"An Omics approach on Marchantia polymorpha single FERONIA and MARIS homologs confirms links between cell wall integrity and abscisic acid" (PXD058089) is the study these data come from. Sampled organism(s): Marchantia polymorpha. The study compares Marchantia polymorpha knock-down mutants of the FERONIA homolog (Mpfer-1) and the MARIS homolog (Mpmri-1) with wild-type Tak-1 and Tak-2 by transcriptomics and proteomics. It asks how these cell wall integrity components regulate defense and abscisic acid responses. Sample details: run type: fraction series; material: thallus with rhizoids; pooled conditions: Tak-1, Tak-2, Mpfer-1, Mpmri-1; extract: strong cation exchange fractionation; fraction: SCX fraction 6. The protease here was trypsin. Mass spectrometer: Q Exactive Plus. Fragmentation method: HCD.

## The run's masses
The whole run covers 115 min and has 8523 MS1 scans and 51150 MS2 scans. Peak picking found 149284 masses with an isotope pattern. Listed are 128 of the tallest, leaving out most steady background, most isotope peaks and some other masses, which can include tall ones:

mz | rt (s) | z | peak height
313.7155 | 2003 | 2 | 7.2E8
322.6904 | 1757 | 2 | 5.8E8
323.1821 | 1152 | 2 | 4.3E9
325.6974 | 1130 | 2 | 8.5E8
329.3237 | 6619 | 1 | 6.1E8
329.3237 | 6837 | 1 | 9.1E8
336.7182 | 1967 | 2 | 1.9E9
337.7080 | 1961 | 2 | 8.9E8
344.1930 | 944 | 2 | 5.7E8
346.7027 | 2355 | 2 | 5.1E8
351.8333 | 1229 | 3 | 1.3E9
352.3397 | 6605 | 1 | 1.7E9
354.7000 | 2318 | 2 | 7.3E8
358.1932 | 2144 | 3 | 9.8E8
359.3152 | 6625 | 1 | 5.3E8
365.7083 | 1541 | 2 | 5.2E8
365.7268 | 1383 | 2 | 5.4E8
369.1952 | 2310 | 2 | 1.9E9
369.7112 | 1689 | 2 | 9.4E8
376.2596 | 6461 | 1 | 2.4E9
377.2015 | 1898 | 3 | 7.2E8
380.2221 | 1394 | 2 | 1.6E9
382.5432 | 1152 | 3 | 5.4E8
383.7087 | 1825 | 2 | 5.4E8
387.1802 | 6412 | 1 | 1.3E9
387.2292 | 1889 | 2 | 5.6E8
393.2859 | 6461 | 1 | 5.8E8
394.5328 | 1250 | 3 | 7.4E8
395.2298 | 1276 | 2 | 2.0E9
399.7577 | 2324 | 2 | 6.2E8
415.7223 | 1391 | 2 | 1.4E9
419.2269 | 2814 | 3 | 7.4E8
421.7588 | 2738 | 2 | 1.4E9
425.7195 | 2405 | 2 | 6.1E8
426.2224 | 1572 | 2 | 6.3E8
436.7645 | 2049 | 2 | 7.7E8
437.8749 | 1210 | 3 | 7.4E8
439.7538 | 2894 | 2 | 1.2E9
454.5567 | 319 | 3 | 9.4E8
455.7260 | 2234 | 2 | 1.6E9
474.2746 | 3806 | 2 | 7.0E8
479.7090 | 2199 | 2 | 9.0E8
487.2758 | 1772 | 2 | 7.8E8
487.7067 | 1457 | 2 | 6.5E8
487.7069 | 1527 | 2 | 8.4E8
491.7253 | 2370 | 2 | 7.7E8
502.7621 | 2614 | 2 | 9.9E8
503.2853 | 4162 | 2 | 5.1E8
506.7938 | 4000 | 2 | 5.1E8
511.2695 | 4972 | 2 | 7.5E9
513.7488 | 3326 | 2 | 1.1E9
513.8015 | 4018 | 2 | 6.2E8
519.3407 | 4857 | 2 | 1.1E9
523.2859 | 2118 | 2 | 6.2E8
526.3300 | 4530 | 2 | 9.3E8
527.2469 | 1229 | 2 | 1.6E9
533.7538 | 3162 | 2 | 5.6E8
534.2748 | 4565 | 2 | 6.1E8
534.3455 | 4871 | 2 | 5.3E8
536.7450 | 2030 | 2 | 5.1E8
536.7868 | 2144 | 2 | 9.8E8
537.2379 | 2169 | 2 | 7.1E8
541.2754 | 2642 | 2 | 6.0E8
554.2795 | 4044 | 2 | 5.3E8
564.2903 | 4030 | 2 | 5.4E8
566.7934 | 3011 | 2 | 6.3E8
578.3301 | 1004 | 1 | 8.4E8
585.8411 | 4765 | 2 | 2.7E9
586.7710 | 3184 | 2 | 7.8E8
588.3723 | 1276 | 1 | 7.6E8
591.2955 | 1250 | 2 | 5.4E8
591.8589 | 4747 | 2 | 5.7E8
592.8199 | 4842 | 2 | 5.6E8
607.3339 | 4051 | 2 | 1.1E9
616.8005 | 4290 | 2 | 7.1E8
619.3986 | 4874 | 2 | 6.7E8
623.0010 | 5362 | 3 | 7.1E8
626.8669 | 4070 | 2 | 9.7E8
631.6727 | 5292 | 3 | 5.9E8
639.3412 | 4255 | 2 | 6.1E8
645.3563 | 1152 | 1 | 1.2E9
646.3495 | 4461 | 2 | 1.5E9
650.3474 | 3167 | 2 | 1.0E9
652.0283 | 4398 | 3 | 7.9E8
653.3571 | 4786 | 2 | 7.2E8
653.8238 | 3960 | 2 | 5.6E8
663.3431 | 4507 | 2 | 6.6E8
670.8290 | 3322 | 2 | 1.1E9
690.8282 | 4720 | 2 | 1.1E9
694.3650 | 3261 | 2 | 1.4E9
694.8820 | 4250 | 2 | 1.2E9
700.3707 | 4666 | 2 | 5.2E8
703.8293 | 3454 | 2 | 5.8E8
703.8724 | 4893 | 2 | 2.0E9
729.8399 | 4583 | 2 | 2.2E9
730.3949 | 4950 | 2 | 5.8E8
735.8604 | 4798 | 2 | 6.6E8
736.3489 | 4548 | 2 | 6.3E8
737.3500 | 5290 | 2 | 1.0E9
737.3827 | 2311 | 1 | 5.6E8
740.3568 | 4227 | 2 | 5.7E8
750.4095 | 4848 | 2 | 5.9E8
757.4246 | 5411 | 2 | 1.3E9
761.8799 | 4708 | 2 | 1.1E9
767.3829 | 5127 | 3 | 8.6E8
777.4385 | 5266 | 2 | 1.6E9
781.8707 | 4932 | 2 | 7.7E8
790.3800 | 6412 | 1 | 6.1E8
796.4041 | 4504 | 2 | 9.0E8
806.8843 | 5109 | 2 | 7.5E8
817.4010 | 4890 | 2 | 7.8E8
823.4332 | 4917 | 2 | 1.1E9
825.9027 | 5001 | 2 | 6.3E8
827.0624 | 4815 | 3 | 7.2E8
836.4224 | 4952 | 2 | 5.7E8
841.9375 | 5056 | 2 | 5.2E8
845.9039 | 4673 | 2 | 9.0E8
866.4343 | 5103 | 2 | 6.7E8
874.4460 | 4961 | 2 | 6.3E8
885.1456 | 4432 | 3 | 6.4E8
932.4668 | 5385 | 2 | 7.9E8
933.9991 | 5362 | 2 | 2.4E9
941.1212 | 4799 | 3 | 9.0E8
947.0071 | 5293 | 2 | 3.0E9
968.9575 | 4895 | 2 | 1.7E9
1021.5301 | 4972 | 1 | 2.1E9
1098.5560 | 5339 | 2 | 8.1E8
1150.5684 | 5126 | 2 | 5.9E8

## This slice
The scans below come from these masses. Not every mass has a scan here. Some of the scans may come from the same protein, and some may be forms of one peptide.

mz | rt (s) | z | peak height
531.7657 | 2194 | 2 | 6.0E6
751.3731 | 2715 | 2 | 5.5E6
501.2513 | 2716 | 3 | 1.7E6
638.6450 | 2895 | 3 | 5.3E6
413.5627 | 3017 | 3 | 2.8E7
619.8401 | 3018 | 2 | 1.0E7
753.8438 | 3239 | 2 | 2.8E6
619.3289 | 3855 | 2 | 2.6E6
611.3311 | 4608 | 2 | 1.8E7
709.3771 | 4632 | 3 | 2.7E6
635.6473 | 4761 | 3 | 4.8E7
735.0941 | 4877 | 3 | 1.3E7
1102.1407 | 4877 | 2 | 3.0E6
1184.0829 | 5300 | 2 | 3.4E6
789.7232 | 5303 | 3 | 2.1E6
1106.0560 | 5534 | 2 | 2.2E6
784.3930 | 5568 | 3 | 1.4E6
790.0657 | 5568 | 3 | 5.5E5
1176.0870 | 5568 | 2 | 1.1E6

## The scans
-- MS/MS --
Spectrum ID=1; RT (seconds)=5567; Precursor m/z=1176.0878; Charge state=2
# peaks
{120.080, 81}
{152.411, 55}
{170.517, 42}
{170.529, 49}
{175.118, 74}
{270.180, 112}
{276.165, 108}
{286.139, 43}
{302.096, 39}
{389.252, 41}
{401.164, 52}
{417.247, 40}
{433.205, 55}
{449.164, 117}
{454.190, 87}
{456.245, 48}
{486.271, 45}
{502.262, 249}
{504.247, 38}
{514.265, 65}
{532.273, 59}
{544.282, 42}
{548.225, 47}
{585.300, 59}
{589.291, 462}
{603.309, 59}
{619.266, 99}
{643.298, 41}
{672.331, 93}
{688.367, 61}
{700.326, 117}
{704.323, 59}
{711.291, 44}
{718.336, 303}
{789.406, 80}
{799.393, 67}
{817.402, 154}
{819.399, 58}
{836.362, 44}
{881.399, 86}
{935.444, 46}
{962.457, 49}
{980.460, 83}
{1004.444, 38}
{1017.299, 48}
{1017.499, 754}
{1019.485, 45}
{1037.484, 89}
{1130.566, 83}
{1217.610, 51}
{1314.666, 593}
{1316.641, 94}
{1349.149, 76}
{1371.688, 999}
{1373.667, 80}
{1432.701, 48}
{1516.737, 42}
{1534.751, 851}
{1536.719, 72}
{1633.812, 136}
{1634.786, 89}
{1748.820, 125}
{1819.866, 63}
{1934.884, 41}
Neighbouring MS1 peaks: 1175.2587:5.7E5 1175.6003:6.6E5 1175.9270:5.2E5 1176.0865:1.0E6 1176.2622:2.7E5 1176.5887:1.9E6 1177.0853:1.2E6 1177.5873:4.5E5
Fragment assignments: 175.118 y1, 276.165 y2, 502.262 y4, 589.291 y5, 688.367 y6, 819.399 y7, 1017.499 y9, 1130.566 y10, 1217.610 y11, 1314.666 y12, 1371.688 y13, 1534.751 y14, 1633.812 y15, 1748.820 y16, 1819.866 y17, 1934.884 y18, 270.180 b3, 417.247 b4, 532.273 b5, 603.309 b6, 718.336 b7, 817.402 b8, 980.460 b9, 1037.484 b10, 1516.737 y14-H2O, 514.265 b5-H2O, 585.300 b6-H2O, 700.326 b7-H2O, 799.393 b8-H2O, 962.457 b9-H2O, 1019.485 b10-H2O, 1316.641 b13-H2O, 389.252 a4, 789.406 a8, 286.139 int(ADV), 302.096 int(DAD), 401.164 int(DADV), 433.205 int(GIFD), 449.164 int(FDAD), 120.080 immonium F
Suggested sequence: VGIFDADVYGPSLPTMVSPETR
Confidence: very strong
From: Fe-S cluster assembly factor HCF101, chloroplastic (AXG93_1669s1020, A0A176W408)

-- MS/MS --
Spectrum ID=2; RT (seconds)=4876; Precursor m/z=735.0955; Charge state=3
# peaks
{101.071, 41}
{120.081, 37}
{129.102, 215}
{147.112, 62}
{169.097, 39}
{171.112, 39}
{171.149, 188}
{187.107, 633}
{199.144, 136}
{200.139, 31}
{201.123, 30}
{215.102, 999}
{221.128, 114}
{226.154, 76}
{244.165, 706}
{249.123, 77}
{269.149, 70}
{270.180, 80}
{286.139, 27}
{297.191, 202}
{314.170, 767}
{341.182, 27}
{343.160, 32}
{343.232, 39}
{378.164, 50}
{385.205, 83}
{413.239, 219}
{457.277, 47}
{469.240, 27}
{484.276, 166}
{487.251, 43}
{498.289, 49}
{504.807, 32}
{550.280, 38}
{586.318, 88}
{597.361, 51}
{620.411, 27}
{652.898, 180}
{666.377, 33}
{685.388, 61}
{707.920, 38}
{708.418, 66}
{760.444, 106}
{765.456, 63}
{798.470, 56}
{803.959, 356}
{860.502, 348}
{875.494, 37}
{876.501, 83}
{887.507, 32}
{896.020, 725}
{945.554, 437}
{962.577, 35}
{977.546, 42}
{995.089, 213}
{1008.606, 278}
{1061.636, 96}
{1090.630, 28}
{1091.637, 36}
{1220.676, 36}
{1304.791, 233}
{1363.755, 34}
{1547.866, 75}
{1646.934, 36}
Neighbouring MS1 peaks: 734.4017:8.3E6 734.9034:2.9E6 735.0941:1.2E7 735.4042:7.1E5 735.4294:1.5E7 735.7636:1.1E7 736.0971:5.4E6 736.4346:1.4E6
Fragment assignments: 147.112 y1, 244.165 y2, 343.232 y3, 457.277 y4, 586.318 y5, 685.388 y6, 798.470 y7, 1008.606 y9, 504.807 y9++, 1304.791 y12, 652.898 y12++, 760.444 y14++, 803.959 y15++, 860.502 y16++, 896.020 y17++, 945.554 y18++, 995.089 y19++, 215.102 b2, 314.170 b3, 413.239 b4, 484.276 b5, 597.361 b6, 129.102 y1-H2O, 226.154 y2-H2O, 707.920 y13-H2O++, 708.418 y13-NH3++, 887.507 y17-NH3++, 666.377 b7-H2O, 187.107 a2, 169.097 int(PA), 171.112 int(VA), 171.149 int(VV-CO), 199.144 int(VV), 200.139 int(AK), 201.123 int(LS), 270.180 int(VVA), 297.191 int(PAK), 343.160 int(VEN), 620.411 int(PAKPIL), 101.071 immonium Q
Suggested sequence: DVVVALSSQPAKPILVENVPK
Confidence: very strong
From: Fe-S cluster assembly factor HCF101, chloroplastic (AXG93_1669s1020, A0A176W408)

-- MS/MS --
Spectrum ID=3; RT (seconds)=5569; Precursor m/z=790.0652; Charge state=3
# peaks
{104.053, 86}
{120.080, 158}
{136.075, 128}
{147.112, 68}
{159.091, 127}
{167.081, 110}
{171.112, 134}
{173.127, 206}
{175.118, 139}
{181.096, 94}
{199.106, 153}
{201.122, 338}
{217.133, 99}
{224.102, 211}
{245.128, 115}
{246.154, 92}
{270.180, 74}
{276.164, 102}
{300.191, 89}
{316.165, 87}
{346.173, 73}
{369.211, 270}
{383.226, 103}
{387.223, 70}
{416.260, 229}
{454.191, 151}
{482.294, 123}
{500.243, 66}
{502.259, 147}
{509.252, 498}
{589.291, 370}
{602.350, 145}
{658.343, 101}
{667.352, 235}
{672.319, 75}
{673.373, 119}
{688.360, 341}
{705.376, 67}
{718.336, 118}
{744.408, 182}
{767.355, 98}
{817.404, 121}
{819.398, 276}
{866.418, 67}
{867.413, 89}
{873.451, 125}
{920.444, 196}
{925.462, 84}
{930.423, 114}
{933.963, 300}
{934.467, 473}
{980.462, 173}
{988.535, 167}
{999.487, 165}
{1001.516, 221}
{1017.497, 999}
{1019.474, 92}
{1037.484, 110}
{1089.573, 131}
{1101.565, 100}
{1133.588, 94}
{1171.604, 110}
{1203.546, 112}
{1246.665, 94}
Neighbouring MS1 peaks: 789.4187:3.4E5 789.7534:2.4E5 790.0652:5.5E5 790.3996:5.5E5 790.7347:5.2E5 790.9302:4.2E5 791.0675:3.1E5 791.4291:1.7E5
Fragment assignments: 175.118 y1, 276.164 y2, 502.259 y4, 589.291 y5, 688.360 y6, 819.398 y7, 920.444 y8, 1017.497 y9, 509.252 y9++, 270.180 b3, 718.336 b7, 817.404 b8, 980.462 b9, 1037.484 b10, 999.487 y9-H2O, 500.243 y9-H2O++, 767.355 y14-NH3++, 1019.474 b10-H2O, 171.112 int(GI), 173.127 int(SL-CO), 181.096 int(PT-H2O), 199.106 int(PT), 201.122 int(SL), 104.053 immonium M, 120.080 immonium F, 136.075 immonium Y
Suggested sequence: VGIFDADVYGP[Oxidation]SLPTMVSPETR selected as M+1
Confidence: strong
From: Fe-S cluster assembly factor HCF101, chloroplastic (AXG93_1669s1020, A0A176W408)

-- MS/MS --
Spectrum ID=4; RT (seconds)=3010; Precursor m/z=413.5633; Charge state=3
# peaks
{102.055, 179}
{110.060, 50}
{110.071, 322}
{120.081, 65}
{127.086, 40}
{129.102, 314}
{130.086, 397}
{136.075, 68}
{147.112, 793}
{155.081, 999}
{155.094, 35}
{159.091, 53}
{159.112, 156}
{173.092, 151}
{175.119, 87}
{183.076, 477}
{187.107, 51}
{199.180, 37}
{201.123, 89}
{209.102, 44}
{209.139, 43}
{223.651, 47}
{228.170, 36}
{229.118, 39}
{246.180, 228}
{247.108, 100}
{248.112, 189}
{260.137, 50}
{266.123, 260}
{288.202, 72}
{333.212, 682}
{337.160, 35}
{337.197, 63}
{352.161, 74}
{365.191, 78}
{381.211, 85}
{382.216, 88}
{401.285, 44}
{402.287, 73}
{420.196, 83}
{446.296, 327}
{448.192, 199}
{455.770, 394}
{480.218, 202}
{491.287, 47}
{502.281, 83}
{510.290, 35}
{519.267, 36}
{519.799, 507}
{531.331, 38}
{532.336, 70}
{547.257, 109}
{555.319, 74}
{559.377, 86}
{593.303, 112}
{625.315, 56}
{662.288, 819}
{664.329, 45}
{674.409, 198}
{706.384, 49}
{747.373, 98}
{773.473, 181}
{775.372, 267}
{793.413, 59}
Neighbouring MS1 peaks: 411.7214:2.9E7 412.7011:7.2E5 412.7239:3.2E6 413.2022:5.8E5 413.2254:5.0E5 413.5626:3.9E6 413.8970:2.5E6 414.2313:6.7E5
Fragment assignments: 147.112 y1, 246.180 y2, 333.212 y3, 446.296 y4, 223.651 y4++, 559.377 y5, 674.409 y6, 773.473 y7, 455.770 y8++, 491.287 y9++, 519.799 y10++, 555.319 y11++, 129.102 y1-H2O, 130.086 y1-NH3, 228.170 y2-H2O, 183.076 b2-H2O, 448.192 b5-H2O, 547.257 b6-H2O, 662.288 b7-H2O, 775.372 b8-H2O, 102.055 a1, 173.092 a2, 159.112 int(SV-CO), 187.107 int(SV), 201.123 int(IS), 209.102 int(AH), 229.118 int(DI), 266.123 int(GAH), 337.160 int(AGAH), 352.161 int(HVD), 365.191 int(GAHV), 110.071 immonium H
Suggested sequence: EAGAHVDIISVK
Confidence: very strong
From: DJ-1/PfpI domain-containing protein (AXG93_2841s1030, A0A176WR29)

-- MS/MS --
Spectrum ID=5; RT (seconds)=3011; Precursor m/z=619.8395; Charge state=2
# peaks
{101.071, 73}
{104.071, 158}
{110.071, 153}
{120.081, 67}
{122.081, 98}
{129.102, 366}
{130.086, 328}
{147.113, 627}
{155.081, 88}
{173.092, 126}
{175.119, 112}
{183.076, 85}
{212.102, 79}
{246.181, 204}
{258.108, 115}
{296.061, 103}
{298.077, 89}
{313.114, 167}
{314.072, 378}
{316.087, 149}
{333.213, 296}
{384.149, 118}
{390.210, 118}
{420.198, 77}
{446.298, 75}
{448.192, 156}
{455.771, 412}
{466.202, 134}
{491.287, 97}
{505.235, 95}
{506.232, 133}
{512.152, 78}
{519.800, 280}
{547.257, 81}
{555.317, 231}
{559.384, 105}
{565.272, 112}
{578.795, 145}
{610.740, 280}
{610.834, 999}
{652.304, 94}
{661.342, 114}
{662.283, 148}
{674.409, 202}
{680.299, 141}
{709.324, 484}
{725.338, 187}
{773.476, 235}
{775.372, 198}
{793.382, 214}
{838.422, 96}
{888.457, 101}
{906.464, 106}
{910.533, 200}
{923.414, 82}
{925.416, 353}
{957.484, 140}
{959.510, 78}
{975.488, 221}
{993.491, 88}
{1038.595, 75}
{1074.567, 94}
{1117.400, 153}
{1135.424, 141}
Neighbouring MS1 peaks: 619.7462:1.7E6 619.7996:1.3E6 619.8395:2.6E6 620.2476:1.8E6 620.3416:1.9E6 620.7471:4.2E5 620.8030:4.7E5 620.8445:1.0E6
Same neutral mass as scan 4, in a different charge state and at about the same time. Shared peaks include that scan's y4, y5, y6, y7, y8++, y9++, y10++ and y11++.
Fragment assignments: 147.113 y1, 246.181 y2, 333.213 y3, 446.298 y4, 559.384 y5, 674.409 y6, 773.476 y7, 910.533 y8, 455.771 y8++, 491.287 y9++, 1038.595 y10, 519.800 y10++, 555.317 y11++, 258.108 b3, 466.202 b5, 565.272 b6, 680.299 b7, 793.382 b8, 906.464 b9, 993.491 b10, 129.102 y1-H2O, 130.086 y1-NH3, 183.076 b2-H2O, 448.192 b5-H2O, 547.257 b6-H2O, 662.283 b7-H2O, 775.372 b8-H2O, 888.457 b9-H2O, 975.488 b10-H2O, 173.092 a2, 652.304 a7, 610.834 prec-H2O++, 110.071 immonium H
Suggested sequence: EAGAHVDIISVK
Confidence: very strong
From: DJ-1/PfpI domain-containing protein (AXG93_2841s1030, A0A176WR29)

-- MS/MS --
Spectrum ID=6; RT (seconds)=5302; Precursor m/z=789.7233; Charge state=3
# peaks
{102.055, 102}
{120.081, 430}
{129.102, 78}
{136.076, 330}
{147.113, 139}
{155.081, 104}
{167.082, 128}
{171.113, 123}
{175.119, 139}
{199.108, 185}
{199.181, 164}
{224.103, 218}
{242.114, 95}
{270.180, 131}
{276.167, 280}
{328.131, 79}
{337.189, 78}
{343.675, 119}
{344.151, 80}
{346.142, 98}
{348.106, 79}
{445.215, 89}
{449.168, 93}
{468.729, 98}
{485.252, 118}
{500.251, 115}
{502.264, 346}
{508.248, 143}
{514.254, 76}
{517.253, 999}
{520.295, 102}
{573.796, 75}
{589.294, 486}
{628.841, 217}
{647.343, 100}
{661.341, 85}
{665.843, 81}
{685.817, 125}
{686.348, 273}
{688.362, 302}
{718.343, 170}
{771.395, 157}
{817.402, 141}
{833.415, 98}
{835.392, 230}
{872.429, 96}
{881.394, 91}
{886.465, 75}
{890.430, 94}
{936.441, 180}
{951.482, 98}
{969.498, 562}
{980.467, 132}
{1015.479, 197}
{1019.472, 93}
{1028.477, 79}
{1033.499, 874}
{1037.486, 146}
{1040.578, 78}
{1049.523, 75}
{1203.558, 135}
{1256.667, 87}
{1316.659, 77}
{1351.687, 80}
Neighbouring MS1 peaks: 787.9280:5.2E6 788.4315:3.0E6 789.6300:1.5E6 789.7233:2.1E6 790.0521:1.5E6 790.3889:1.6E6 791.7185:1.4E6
Against scan 1, the neutral mass is about 15.99 Da heavier. Shared peaks include that scan's b8, b9, b10, y1, y2, y4, y5 and y6. Shifted by that mass: that scan's y7 to 835.392, y9 to 1033.499.
Fragment assignments: 175.119 y1, 276.167 y2, 502.264 y4, 589.294 y5, 688.362 y6, 835.392 y7, 936.441 y8, 468.729 y8++, 1033.499 y9, 517.253 y9++, 573.796 y10++, 665.843 y12++, 270.180 b3, 718.343 b7, 817.402 b8, 980.467 b9, 1037.486 b10, 771.395 y7-CH4SO, 969.498 y9-CH4SO, 1015.479 y9-H2O, 485.252 y9-CH4SO++, 508.248 y9-H2O++, 1019.472 b10-H2O, 1203.558 b12-H2O, 1316.659 b13-H2O, 129.102 a2, 155.081 int(GP), 171.113 int(GI), 199.108 int(PT), 224.103 int(GPS-H2O), 242.114 int(GPS), 328.131 int(PTM[Oxidation]-H2O), 346.142 int(PTM[Oxidation]), 445.215 int(PTM[Oxidation]V), 449.168 int(FDAD), 102.055 immonium E, 120.081 immonium F, 136.076 immonium Y
Suggested sequence: VGIFDADVYGPSLPTM[Oxidation]VSPETR
Confidence: very strong
From: Fe-S cluster assembly factor HCF101, chloroplastic (AXG93_1669s1020, A0A176W408)

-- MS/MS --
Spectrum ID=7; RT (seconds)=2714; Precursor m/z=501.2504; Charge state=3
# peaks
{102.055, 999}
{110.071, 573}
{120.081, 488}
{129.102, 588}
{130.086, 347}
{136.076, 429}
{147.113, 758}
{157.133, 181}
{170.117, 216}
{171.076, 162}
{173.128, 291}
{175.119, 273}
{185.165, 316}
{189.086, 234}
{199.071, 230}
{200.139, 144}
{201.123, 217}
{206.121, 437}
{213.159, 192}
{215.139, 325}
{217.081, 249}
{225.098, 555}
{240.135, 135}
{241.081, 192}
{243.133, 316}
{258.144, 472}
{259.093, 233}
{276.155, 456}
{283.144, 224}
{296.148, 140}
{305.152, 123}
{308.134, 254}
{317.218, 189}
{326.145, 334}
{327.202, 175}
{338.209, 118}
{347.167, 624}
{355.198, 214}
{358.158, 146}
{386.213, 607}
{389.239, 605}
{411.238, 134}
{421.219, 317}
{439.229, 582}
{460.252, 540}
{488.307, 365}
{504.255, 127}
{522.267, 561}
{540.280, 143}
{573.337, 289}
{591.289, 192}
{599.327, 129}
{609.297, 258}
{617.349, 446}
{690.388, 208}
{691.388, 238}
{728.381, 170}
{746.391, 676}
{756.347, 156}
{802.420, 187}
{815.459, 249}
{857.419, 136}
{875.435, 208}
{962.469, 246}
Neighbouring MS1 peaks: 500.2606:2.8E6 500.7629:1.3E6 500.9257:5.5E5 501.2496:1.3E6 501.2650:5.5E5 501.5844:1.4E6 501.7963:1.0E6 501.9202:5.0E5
Fragment assignments: 147.113 y1, 276.155 y2, 389.239 y3, 488.307 y4, 617.349 y5, 746.391 y6, 875.435 y7, 962.469 y8, 225.098 b2, 326.145 b3, 439.229 b4, 540.280 b5, 756.347 b7, 129.102 y1-H2O, 130.086 y1-NH3, 258.144 y2-H2O, 728.381 y6-H2O, 857.419 y7-H2O, 308.134 b3-H2O, 421.219 b4-H2O, 522.267 b5-H2O, 609.297 b6-H2O, 305.152 b6-H2O++, 411.238 a4, 171.076 int(ST-H2O), 185.165 int(VL-CO), 189.086 int(ST), 199.071 int(SE-H2O), 213.159 int(VL), 215.139 int(TI), 217.081 int(SE), 241.081 int(EE-H2O), 243.133 int(LE), 259.093 int(EE), 358.158 int(EEV), 102.055 immonium E, 110.071 immonium H
Suggested sequence: HSTITSEEEVLEK
Confidence: very strong
From: Fe-S cluster assembly factor HCF101, chloroplastic (AXG93_1669s1020, A0A176W408)

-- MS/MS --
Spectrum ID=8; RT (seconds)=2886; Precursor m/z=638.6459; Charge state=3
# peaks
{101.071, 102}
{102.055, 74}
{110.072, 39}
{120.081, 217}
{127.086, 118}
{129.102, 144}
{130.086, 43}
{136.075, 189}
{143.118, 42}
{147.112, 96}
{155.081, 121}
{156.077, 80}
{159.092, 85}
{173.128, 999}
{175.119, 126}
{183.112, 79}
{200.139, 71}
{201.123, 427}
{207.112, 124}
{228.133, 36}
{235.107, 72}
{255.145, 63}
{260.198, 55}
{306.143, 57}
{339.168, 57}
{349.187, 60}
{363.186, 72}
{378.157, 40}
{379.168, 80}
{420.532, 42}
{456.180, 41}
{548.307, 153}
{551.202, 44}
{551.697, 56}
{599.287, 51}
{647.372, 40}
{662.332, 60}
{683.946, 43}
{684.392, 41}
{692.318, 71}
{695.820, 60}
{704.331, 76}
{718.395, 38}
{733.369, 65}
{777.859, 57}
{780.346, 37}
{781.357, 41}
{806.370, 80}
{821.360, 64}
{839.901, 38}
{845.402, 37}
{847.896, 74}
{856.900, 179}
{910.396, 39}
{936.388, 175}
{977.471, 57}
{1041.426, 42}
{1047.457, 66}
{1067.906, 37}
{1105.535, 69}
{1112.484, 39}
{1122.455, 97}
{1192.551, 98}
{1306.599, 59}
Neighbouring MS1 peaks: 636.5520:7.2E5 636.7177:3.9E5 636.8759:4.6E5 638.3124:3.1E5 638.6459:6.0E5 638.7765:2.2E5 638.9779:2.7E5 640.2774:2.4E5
Fragment assignments: 147.112 y1, 363.186 y3, 548.307 y5, 647.372 y6, 1105.535 y10, 1192.551 y11, 1306.599 y12, 704.331 y13++, 777.859 y14++, 806.370 y15++, 856.900 y16++, 201.123 b2, 129.102 y1-H2O, 130.086 y1-NH3, 695.820 y13-NH3++, 847.896 y16-H2O++, 183.112 b2-H2O, 173.128 a2, 228.133 int(AVG), 306.143 int(TGF), 102.055 immonium E, 120.081 immonium F
Suggested sequence: TVTGFTNSEEEAVGKTDK selected as M+1
Confidence: very strong
From: DJ-1/PfpI domain-containing protein (AXG93_2841s1030, A0A176WR29)

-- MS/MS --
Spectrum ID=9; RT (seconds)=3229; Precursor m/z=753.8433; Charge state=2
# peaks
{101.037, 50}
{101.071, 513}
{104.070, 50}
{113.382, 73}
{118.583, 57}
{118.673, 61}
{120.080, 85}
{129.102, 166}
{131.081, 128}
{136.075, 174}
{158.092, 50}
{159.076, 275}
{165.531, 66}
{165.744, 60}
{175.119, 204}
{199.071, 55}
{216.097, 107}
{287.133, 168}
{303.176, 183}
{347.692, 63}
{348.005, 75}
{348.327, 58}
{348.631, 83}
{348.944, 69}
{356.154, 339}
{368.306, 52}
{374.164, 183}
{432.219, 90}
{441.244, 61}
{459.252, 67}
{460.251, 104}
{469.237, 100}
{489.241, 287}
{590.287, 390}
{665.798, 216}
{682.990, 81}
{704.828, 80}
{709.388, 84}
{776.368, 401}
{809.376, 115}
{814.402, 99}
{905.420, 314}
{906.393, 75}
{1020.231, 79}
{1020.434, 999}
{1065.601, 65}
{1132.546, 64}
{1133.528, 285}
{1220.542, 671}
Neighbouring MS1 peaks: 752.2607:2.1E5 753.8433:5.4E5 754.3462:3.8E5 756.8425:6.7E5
Fragment assignments: 175.119 y1, 303.176 y2, 432.219 y3, 489.241 y4, 590.287 y5, 776.368 y6, 905.420 y7, 1020.434 y8, 1133.528 y9, 1220.542 y10, 159.076 b2, 287.133 b3, 374.164 b4, 158.092 y1-NH3, 665.798 y11-H2O++, 356.154 b4-H2O, 469.237 b5-H2O, 131.081 a2, 216.097 int(QS), 101.071 immonium Q
Suggested sequence: SAQSIDEWTGEQR
Confidence: very strong
From: Fe-S cluster assembly factor HCF101, chloroplastic (AXG93_1669s1020, A0A176W408)

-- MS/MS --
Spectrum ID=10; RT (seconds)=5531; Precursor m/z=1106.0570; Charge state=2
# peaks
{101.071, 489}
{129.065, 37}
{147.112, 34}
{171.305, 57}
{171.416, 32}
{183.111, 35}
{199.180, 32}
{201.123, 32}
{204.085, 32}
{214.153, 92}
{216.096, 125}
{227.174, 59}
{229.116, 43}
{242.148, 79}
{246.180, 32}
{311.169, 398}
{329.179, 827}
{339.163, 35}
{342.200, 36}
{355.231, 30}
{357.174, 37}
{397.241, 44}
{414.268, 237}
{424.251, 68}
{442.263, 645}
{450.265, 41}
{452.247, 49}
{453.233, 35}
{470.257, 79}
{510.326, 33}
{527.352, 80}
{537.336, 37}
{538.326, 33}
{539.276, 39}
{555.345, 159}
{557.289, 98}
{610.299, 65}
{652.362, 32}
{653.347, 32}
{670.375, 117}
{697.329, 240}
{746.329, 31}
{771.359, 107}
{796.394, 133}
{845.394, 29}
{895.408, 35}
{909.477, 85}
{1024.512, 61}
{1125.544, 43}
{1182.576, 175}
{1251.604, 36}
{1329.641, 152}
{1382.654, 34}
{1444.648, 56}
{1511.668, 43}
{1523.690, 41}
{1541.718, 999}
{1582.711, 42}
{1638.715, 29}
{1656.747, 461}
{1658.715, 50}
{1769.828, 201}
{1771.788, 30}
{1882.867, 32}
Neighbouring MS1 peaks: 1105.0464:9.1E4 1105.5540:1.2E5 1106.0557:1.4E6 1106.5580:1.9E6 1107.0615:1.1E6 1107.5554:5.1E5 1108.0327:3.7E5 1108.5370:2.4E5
Fragment assignments: 147.112 y1, 246.180 y2, 450.265 y4, 610.299 y5, 697.329 y6, 796.394 y7, 909.477 y8, 1024.512 y9, 1125.544 y10, 1182.576 y11, 1329.641 y12, 1541.718 y14, 771.359 y14++, 1656.747 y15, 1769.828 y16, 201.123 b2, 329.179 b3, 442.263 b4, 555.345 b5, 670.375 b6, 1523.690 y14-H2O, 1638.715 y15-H2O, 183.111 b2-H2O, 311.169 b3-H2O, 424.251 b4-H2O, 537.336 b5-H2O, 538.326 b5-NH3, 652.362 b6-H2O, 653.347 b6-NH3, 414.268 a4, 527.352 a5, 199.180 int(II-CO), 214.153 int(QI-CO), 216.096 int(SQ), 227.174 int(II), 229.116 int(ID), 242.148 int(QI), 342.200 int(IID), 355.231 int(QII), 470.257 int(QIID), 101.071 immonium Q
Suggested sequence: LSQIIDPDFGTDIVSC[Carbamidomethyl]GFVK
Confidence: very strong
From: Fe-S cluster assembly factor HCF101, chloroplastic (AXG93_1669s1020, A0A176W408)

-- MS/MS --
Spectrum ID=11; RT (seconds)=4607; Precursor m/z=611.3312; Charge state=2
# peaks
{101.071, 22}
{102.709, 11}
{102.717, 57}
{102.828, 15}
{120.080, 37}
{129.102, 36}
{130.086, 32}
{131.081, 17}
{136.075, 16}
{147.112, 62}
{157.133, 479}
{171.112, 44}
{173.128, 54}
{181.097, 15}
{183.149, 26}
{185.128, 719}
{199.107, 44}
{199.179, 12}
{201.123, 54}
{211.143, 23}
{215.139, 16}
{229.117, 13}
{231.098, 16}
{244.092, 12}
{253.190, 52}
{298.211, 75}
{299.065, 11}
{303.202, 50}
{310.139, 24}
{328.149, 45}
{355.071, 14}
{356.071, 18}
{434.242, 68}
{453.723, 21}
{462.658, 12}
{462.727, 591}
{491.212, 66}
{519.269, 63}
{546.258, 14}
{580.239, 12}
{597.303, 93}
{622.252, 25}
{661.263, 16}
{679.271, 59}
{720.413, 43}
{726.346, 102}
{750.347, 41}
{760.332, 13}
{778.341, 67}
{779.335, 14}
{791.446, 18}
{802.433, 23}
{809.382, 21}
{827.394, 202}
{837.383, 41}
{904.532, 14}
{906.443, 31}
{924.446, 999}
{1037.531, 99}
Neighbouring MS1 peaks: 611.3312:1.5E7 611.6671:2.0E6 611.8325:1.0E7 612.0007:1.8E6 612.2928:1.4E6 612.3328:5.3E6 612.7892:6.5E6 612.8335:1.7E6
Fragment assignments: 147.112 y1, 303.202 y3, 434.242 y4, 597.303 y5, 726.346 y6, 827.394 y7, 924.446 y8, 462.727 y8++, 1037.531 y9, 519.269 y9++, 185.128 b2, 298.211 b3, 129.102 y1-H2O, 130.086 y1-NH3, 809.382 y7-H2O, 906.443 y8-H2O, 453.723 y8-H2O++, 157.133 a2, 171.112 int(PT-CO), 181.097 int(PT-H2O), 183.149 int(IP-CO), 199.107 int(PT), 211.143 int(IP), 231.098 int(TE), 310.139 int(PTE-H2O), 328.149 int(PTE), 491.212 int(PTEY), 622.252 int(PTEYM), 679.271 int(PTEYMG), 136.075 immonium Y
Suggested sequence: AIIPTEYMGVK
Confidence: very strong
From: Fe-S cluster assembly factor HCF101, chloroplastic (AXG93_1669s1020, A0A176W408)

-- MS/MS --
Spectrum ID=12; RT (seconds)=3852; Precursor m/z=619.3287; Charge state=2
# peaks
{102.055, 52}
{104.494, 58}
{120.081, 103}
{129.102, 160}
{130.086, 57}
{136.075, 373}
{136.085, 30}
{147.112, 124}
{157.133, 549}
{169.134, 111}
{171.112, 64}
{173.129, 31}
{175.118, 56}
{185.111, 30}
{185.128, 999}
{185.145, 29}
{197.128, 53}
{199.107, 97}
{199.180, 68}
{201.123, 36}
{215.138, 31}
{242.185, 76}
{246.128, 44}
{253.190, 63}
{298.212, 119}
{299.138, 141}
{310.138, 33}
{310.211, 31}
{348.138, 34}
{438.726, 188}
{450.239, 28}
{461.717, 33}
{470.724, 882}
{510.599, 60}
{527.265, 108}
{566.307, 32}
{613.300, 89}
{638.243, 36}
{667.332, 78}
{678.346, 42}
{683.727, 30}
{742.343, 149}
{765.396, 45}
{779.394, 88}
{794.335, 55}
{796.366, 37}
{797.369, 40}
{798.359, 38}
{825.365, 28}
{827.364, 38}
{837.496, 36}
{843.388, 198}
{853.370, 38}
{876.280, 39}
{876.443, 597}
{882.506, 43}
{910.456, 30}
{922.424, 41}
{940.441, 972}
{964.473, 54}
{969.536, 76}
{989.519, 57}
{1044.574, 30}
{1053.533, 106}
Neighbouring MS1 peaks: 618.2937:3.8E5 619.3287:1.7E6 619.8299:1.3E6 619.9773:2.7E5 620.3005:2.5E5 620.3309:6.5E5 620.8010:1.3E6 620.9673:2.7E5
Relative to scan 11, this peptide measures about 16.00 Da heavier. Shared peaks include that scan's b2, b3 and y1. Moved by the same mass: scan 11's y4 to 450.239, y5 to 613.300, y6 to 742.343, y7 to 843.388, y8 to 940.441.
Fragment assignments: 147.112 y1, 450.239 y4, 613.300 y5, 742.343 y6, 843.388 y7, 940.441 y8, 470.724 y8++, 1053.533 y9, 527.265 y9++, 185.128 b2, 298.212 b3, 129.102 y1-H2O, 130.086 y1-NH3, 678.346 y6-CH4SO, 779.394 y7-CH4SO, 876.443 y8-CH4SO, 922.424 y8-H2O, 438.726 y8-CH4SO++, 461.717 y8-H2O++, 157.133 a2, 171.112 int(PT-CO), 199.107 int(PT), 638.243 int(PTEYM[Oxidation]), 102.055 immonium E, 136.075 immonium Y
Suggested sequence: AIIPTEYM[Oxidation]GVK
Confidence: very strong
From: Fe-S cluster assembly factor HCF101, chloroplastic (AXG93_1669s1020, A0A176W408)

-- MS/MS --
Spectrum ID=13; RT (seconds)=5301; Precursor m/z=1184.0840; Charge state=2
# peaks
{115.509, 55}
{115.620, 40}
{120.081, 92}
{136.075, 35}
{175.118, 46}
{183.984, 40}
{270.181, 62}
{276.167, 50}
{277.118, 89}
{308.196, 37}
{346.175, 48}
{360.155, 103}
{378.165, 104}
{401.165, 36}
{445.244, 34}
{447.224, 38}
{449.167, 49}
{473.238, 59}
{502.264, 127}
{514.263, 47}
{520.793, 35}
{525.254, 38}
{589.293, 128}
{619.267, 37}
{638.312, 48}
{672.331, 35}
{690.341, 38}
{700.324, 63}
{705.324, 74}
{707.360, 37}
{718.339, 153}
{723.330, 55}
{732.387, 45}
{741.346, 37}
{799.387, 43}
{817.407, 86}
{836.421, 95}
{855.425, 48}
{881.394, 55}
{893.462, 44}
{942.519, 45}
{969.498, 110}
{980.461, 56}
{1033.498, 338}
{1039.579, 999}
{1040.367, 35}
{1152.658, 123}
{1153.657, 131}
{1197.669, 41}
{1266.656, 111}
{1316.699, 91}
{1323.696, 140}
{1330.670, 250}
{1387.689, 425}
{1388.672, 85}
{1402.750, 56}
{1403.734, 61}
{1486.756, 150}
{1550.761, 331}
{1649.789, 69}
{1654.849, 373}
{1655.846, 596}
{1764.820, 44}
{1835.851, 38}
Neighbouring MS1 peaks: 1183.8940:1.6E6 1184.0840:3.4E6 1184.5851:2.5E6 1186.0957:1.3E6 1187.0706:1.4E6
The same neutral mass as scan 6, at another charge and at about the same time. The peaks in common include scan 6's b7, b8, b9, y1, y2, y4, y5 and y9.
Fragment assignments: 175.118 y1, 276.167 y2, 502.264 y4, 589.293 y5, 1033.498 y9, 1330.670 y12, 1387.689 y13, 1550.761 y14, 1649.789 y15, 1764.820 y16, 1835.851 y17, 270.181 b3, 718.339 b7, 817.407 b8, 980.461 b9, 969.498 y9-CH4SO, 1323.696 y13-CH4SO, 1486.756 y14-CH4SO, 514.263 b5-H2O, 700.324 b7-H2O, 799.387 b8-H2O, 690.341 a7, 378.165 int(DVY), 401.165 int(DADV), 447.224 int(IFDA), 449.167 int(FDAD), 120.081 immonium F, 136.075 immonium Y
Suggested sequence: VGIFDADVYGPSLPTM[Oxidation]VSPETR
Confidence: very strong
From: Fe-S cluster assembly factor HCF101, chloroplastic (AXG93_1669s1020, A0A176W408)

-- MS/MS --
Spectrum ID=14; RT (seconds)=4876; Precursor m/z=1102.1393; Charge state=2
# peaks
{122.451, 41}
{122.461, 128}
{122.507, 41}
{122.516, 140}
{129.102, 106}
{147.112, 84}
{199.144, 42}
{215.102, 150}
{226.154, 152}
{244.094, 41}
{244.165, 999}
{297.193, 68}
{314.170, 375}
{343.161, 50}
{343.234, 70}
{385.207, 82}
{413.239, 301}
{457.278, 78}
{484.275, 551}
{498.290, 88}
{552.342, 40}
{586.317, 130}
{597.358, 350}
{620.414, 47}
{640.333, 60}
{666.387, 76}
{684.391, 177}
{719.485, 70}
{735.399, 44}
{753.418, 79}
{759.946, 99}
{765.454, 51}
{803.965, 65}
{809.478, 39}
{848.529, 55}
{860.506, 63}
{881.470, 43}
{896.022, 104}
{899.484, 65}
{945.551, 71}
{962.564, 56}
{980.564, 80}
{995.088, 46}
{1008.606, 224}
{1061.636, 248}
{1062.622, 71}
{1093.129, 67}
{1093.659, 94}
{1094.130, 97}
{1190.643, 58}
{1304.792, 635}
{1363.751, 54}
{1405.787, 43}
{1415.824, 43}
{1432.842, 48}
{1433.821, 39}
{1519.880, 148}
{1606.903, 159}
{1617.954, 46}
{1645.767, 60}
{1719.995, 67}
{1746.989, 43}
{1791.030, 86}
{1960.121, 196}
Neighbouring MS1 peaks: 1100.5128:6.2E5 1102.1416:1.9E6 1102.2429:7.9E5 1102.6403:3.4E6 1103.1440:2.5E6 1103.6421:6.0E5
Same neutral mass as scan 2, at another charge and at about the same time. Shared peaks include that scan's y5, y9, y12, y15++, y16++, y17++, y18++ and y19++.
Fragment assignments: 147.112 y1, 244.165 y2, 343.234 y3, 457.278 y4, 586.317 y5, 1008.606 y9, 1304.792 y12, 1432.842 y13, 1519.880 y14, 1606.903 y15, 803.965 y15++, 1719.995 y16, 860.506 y16++, 1791.030 y17, 896.022 y17++, 945.551 y18++, 995.088 y19++, 215.102 b2, 314.170 b3, 413.239 b4, 484.275 b5, 597.358 b6, 684.391 b7, 899.484 b9, 1405.787 b14, 759.946 b15++, 1617.954 b16, 809.478 b16++, 1746.989 b17, 1960.121 b19, 980.564 b19++, 129.102 y1-H2O, 226.154 y2-H2O, 1415.824 y13-NH3, 666.387 b7-H2O, 753.418 b8-H2O, 881.470 b9-H2O, 1093.129 prec-H2O++, 199.144 int(VV), 244.094 int(EN), 297.193 int(PAK), 343.161 int(VEN), 552.342 int(PILVE), 620.414 int(PAKPIL)
Suggested sequence: DVVVALSSQPAKPILVENVPK
Confidence: very strong
From: Fe-S cluster assembly factor HCF101, chloroplastic (AXG93_1669s1020, A0A176W408)

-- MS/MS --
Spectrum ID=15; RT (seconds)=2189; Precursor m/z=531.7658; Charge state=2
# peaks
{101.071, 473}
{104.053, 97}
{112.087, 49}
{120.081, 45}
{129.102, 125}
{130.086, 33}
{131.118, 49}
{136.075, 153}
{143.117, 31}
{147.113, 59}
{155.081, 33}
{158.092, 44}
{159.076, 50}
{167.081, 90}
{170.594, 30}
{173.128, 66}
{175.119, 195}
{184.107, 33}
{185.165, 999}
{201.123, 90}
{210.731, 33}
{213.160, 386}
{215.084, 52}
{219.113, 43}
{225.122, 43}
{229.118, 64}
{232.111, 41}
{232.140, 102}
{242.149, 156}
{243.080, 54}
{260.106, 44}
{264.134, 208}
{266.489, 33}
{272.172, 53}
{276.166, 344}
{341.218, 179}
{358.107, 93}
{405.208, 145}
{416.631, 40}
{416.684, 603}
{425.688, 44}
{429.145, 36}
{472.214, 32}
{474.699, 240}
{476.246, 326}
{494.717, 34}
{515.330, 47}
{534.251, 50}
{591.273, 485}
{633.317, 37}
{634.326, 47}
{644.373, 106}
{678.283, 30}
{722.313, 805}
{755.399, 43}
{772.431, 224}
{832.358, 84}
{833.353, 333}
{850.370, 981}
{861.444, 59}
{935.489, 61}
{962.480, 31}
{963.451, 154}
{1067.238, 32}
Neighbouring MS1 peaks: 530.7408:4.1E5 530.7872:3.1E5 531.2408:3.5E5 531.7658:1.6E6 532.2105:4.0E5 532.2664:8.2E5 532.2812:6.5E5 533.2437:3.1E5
Fragment assignments: 175.119 y1, 276.166 y2, 405.208 y3, 476.246 y4, 591.273 y5, 722.313 y6, 850.370 y7, 425.688 y7++, 963.451 y8, 213.160 b2, 341.218 b3, 158.092 y1-NH3, 832.358 y7-H2O, 833.353 y7-NH3, 416.684 y7-H2O++, 185.165 a2, 232.111 int(QM-CO), 242.149 int(LQ), 260.106 int(QM), 101.071 immonium Q, 104.053 immonium M, 112.087 immonium R-NH3
Suggested sequence: VLQMDAETR
Confidence: very strong
From: Fe-S cluster assembly factor HCF101, chloroplastic (AXG93_1669s1020, A0A176W408)

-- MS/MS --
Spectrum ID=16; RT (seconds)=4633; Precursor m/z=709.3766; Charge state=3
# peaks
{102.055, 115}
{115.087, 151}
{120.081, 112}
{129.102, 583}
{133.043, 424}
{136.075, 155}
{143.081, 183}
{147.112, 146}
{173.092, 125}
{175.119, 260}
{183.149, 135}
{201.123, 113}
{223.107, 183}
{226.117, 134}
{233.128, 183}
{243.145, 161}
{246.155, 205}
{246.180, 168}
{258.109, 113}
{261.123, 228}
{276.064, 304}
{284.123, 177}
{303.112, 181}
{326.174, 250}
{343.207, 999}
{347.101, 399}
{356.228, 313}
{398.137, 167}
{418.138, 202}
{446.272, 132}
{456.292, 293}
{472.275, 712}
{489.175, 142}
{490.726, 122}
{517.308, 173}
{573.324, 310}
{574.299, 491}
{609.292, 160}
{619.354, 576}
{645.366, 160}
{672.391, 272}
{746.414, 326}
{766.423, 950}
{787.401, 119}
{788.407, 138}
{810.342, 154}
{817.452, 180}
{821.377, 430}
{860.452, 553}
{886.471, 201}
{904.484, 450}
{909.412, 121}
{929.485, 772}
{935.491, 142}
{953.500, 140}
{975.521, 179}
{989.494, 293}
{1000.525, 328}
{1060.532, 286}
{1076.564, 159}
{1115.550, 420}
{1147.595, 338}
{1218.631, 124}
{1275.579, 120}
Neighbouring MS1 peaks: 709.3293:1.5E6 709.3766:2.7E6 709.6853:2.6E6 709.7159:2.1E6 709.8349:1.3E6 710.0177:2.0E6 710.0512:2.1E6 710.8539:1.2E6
Fragment assignments: 147.112 y1, 246.180 y2, 472.275 y4, 573.324 y5, 672.391 y6, 860.452 y8, 989.494 y9, 1060.532 y10, 243.145 b3, 356.228 b4, 953.500 b10, 129.102 y1-H2O, 226.117 b3-NH3, 935.491 b10-H2O, 258.109 int(AEG), 102.055 immonium E
Suggested sequence: GGKIPLDQGSLAEGMVTPEVK
Confidence: very strong
From: DJ-1/PfpI domain-containing protein (AXG93_2841s1030, A0A176WR29)

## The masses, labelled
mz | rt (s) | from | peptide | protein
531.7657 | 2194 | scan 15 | VLQMDAETR | Fe-S cluster assembly factor HCF101, chloroplastic (A0A176W408)
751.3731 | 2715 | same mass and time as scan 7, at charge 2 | HSTITSEEEVLEK | Fe-S cluster assembly factor HCF101, chloroplastic (A0A176W408)
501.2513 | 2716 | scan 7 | HSTITSEEEVLEK | Fe-S cluster assembly factor HCF101, chloroplastic (A0A176W408)
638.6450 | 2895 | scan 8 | TVTGFTNSEEEAVGKTDK selected as M+1 | DJ-1/PfpI domain-containing protein (A0A176WR29)
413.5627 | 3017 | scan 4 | EAGAHVDIISVK | DJ-1/PfpI domain-containing protein (A0A176WR29)
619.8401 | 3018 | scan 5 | EAGAHVDIISVK | DJ-1/PfpI domain-containing protein (A0A176WR29)
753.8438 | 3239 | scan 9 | SAQSIDEWTGEQR | Fe-S cluster assembly factor HCF101, chloroplastic (A0A176W408)
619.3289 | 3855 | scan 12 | AIIPTEYM[Oxidation]GVK | Fe-S cluster assembly factor HCF101, chloroplastic (A0A176W408)
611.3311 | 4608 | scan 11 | AIIPTEYMGVK | Fe-S cluster assembly factor HCF101, chloroplastic (A0A176W408)
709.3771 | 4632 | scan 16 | GGKIPLDQGSLAEGMVTPEVK | DJ-1/PfpI domain-containing protein (A0A176WR29)
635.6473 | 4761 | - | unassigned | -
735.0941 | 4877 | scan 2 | DVVVALSSQPAKPILVENVPK | Fe-S cluster assembly factor HCF101, chloroplastic (A0A176W408)
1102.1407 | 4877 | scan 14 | DVVVALSSQPAKPILVENVPK | Fe-S cluster assembly factor HCF101, chloroplastic (A0A176W408)
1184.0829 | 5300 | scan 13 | VGIFDADVYGPSLPTM[Oxidation]VSPETR | Fe-S cluster assembly factor HCF101, chloroplastic (A0A176W408)
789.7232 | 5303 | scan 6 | VGIFDADVYGPSLPTM[Oxidation]VSPETR | Fe-S cluster assembly factor HCF101, chloroplastic (A0A176W408)
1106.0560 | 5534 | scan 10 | LSQIIDPDFGTDIVSC[Carbamidomethyl]GFVK | Fe-S cluster assembly factor HCF101, chloroplastic (A0A176W408)
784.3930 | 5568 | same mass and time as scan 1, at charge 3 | VGIFDADVYGPSLPTMVSPETR | Fe-S cluster assembly factor HCF101, chloroplastic (A0A176W408)
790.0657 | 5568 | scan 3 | VGIFDADVYGP[Oxidation]SLPTMVSPETR selected as M+1 | Fe-S cluster assembly factor HCF101, chloroplastic (A0A176W408)
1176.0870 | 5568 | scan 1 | VGIFDADVYGPSLPTMVSPETR | Fe-S cluster assembly factor HCF101, chloroplastic (A0A176W408)

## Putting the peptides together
- Scans 1, 2, 3, 6, 7, 9, 10, 11, 12, 13, 14 and 15: 7 peptides of Fe-S cluster assembly factor HCF101, chloroplastic (AXG93_1669s1020, A0A176W408). These scans cover residues 162-194, 238-258, 296-337 and 551-563 of its 665 residues.
- Scans 4, 5, 8 and 16: 3 peptides of DJ-1/PfpI domain-containing protein (AXG93_2841s1030, A0A176WR29). These scans cover residues 38-70 and 159-176 of its 229 residues.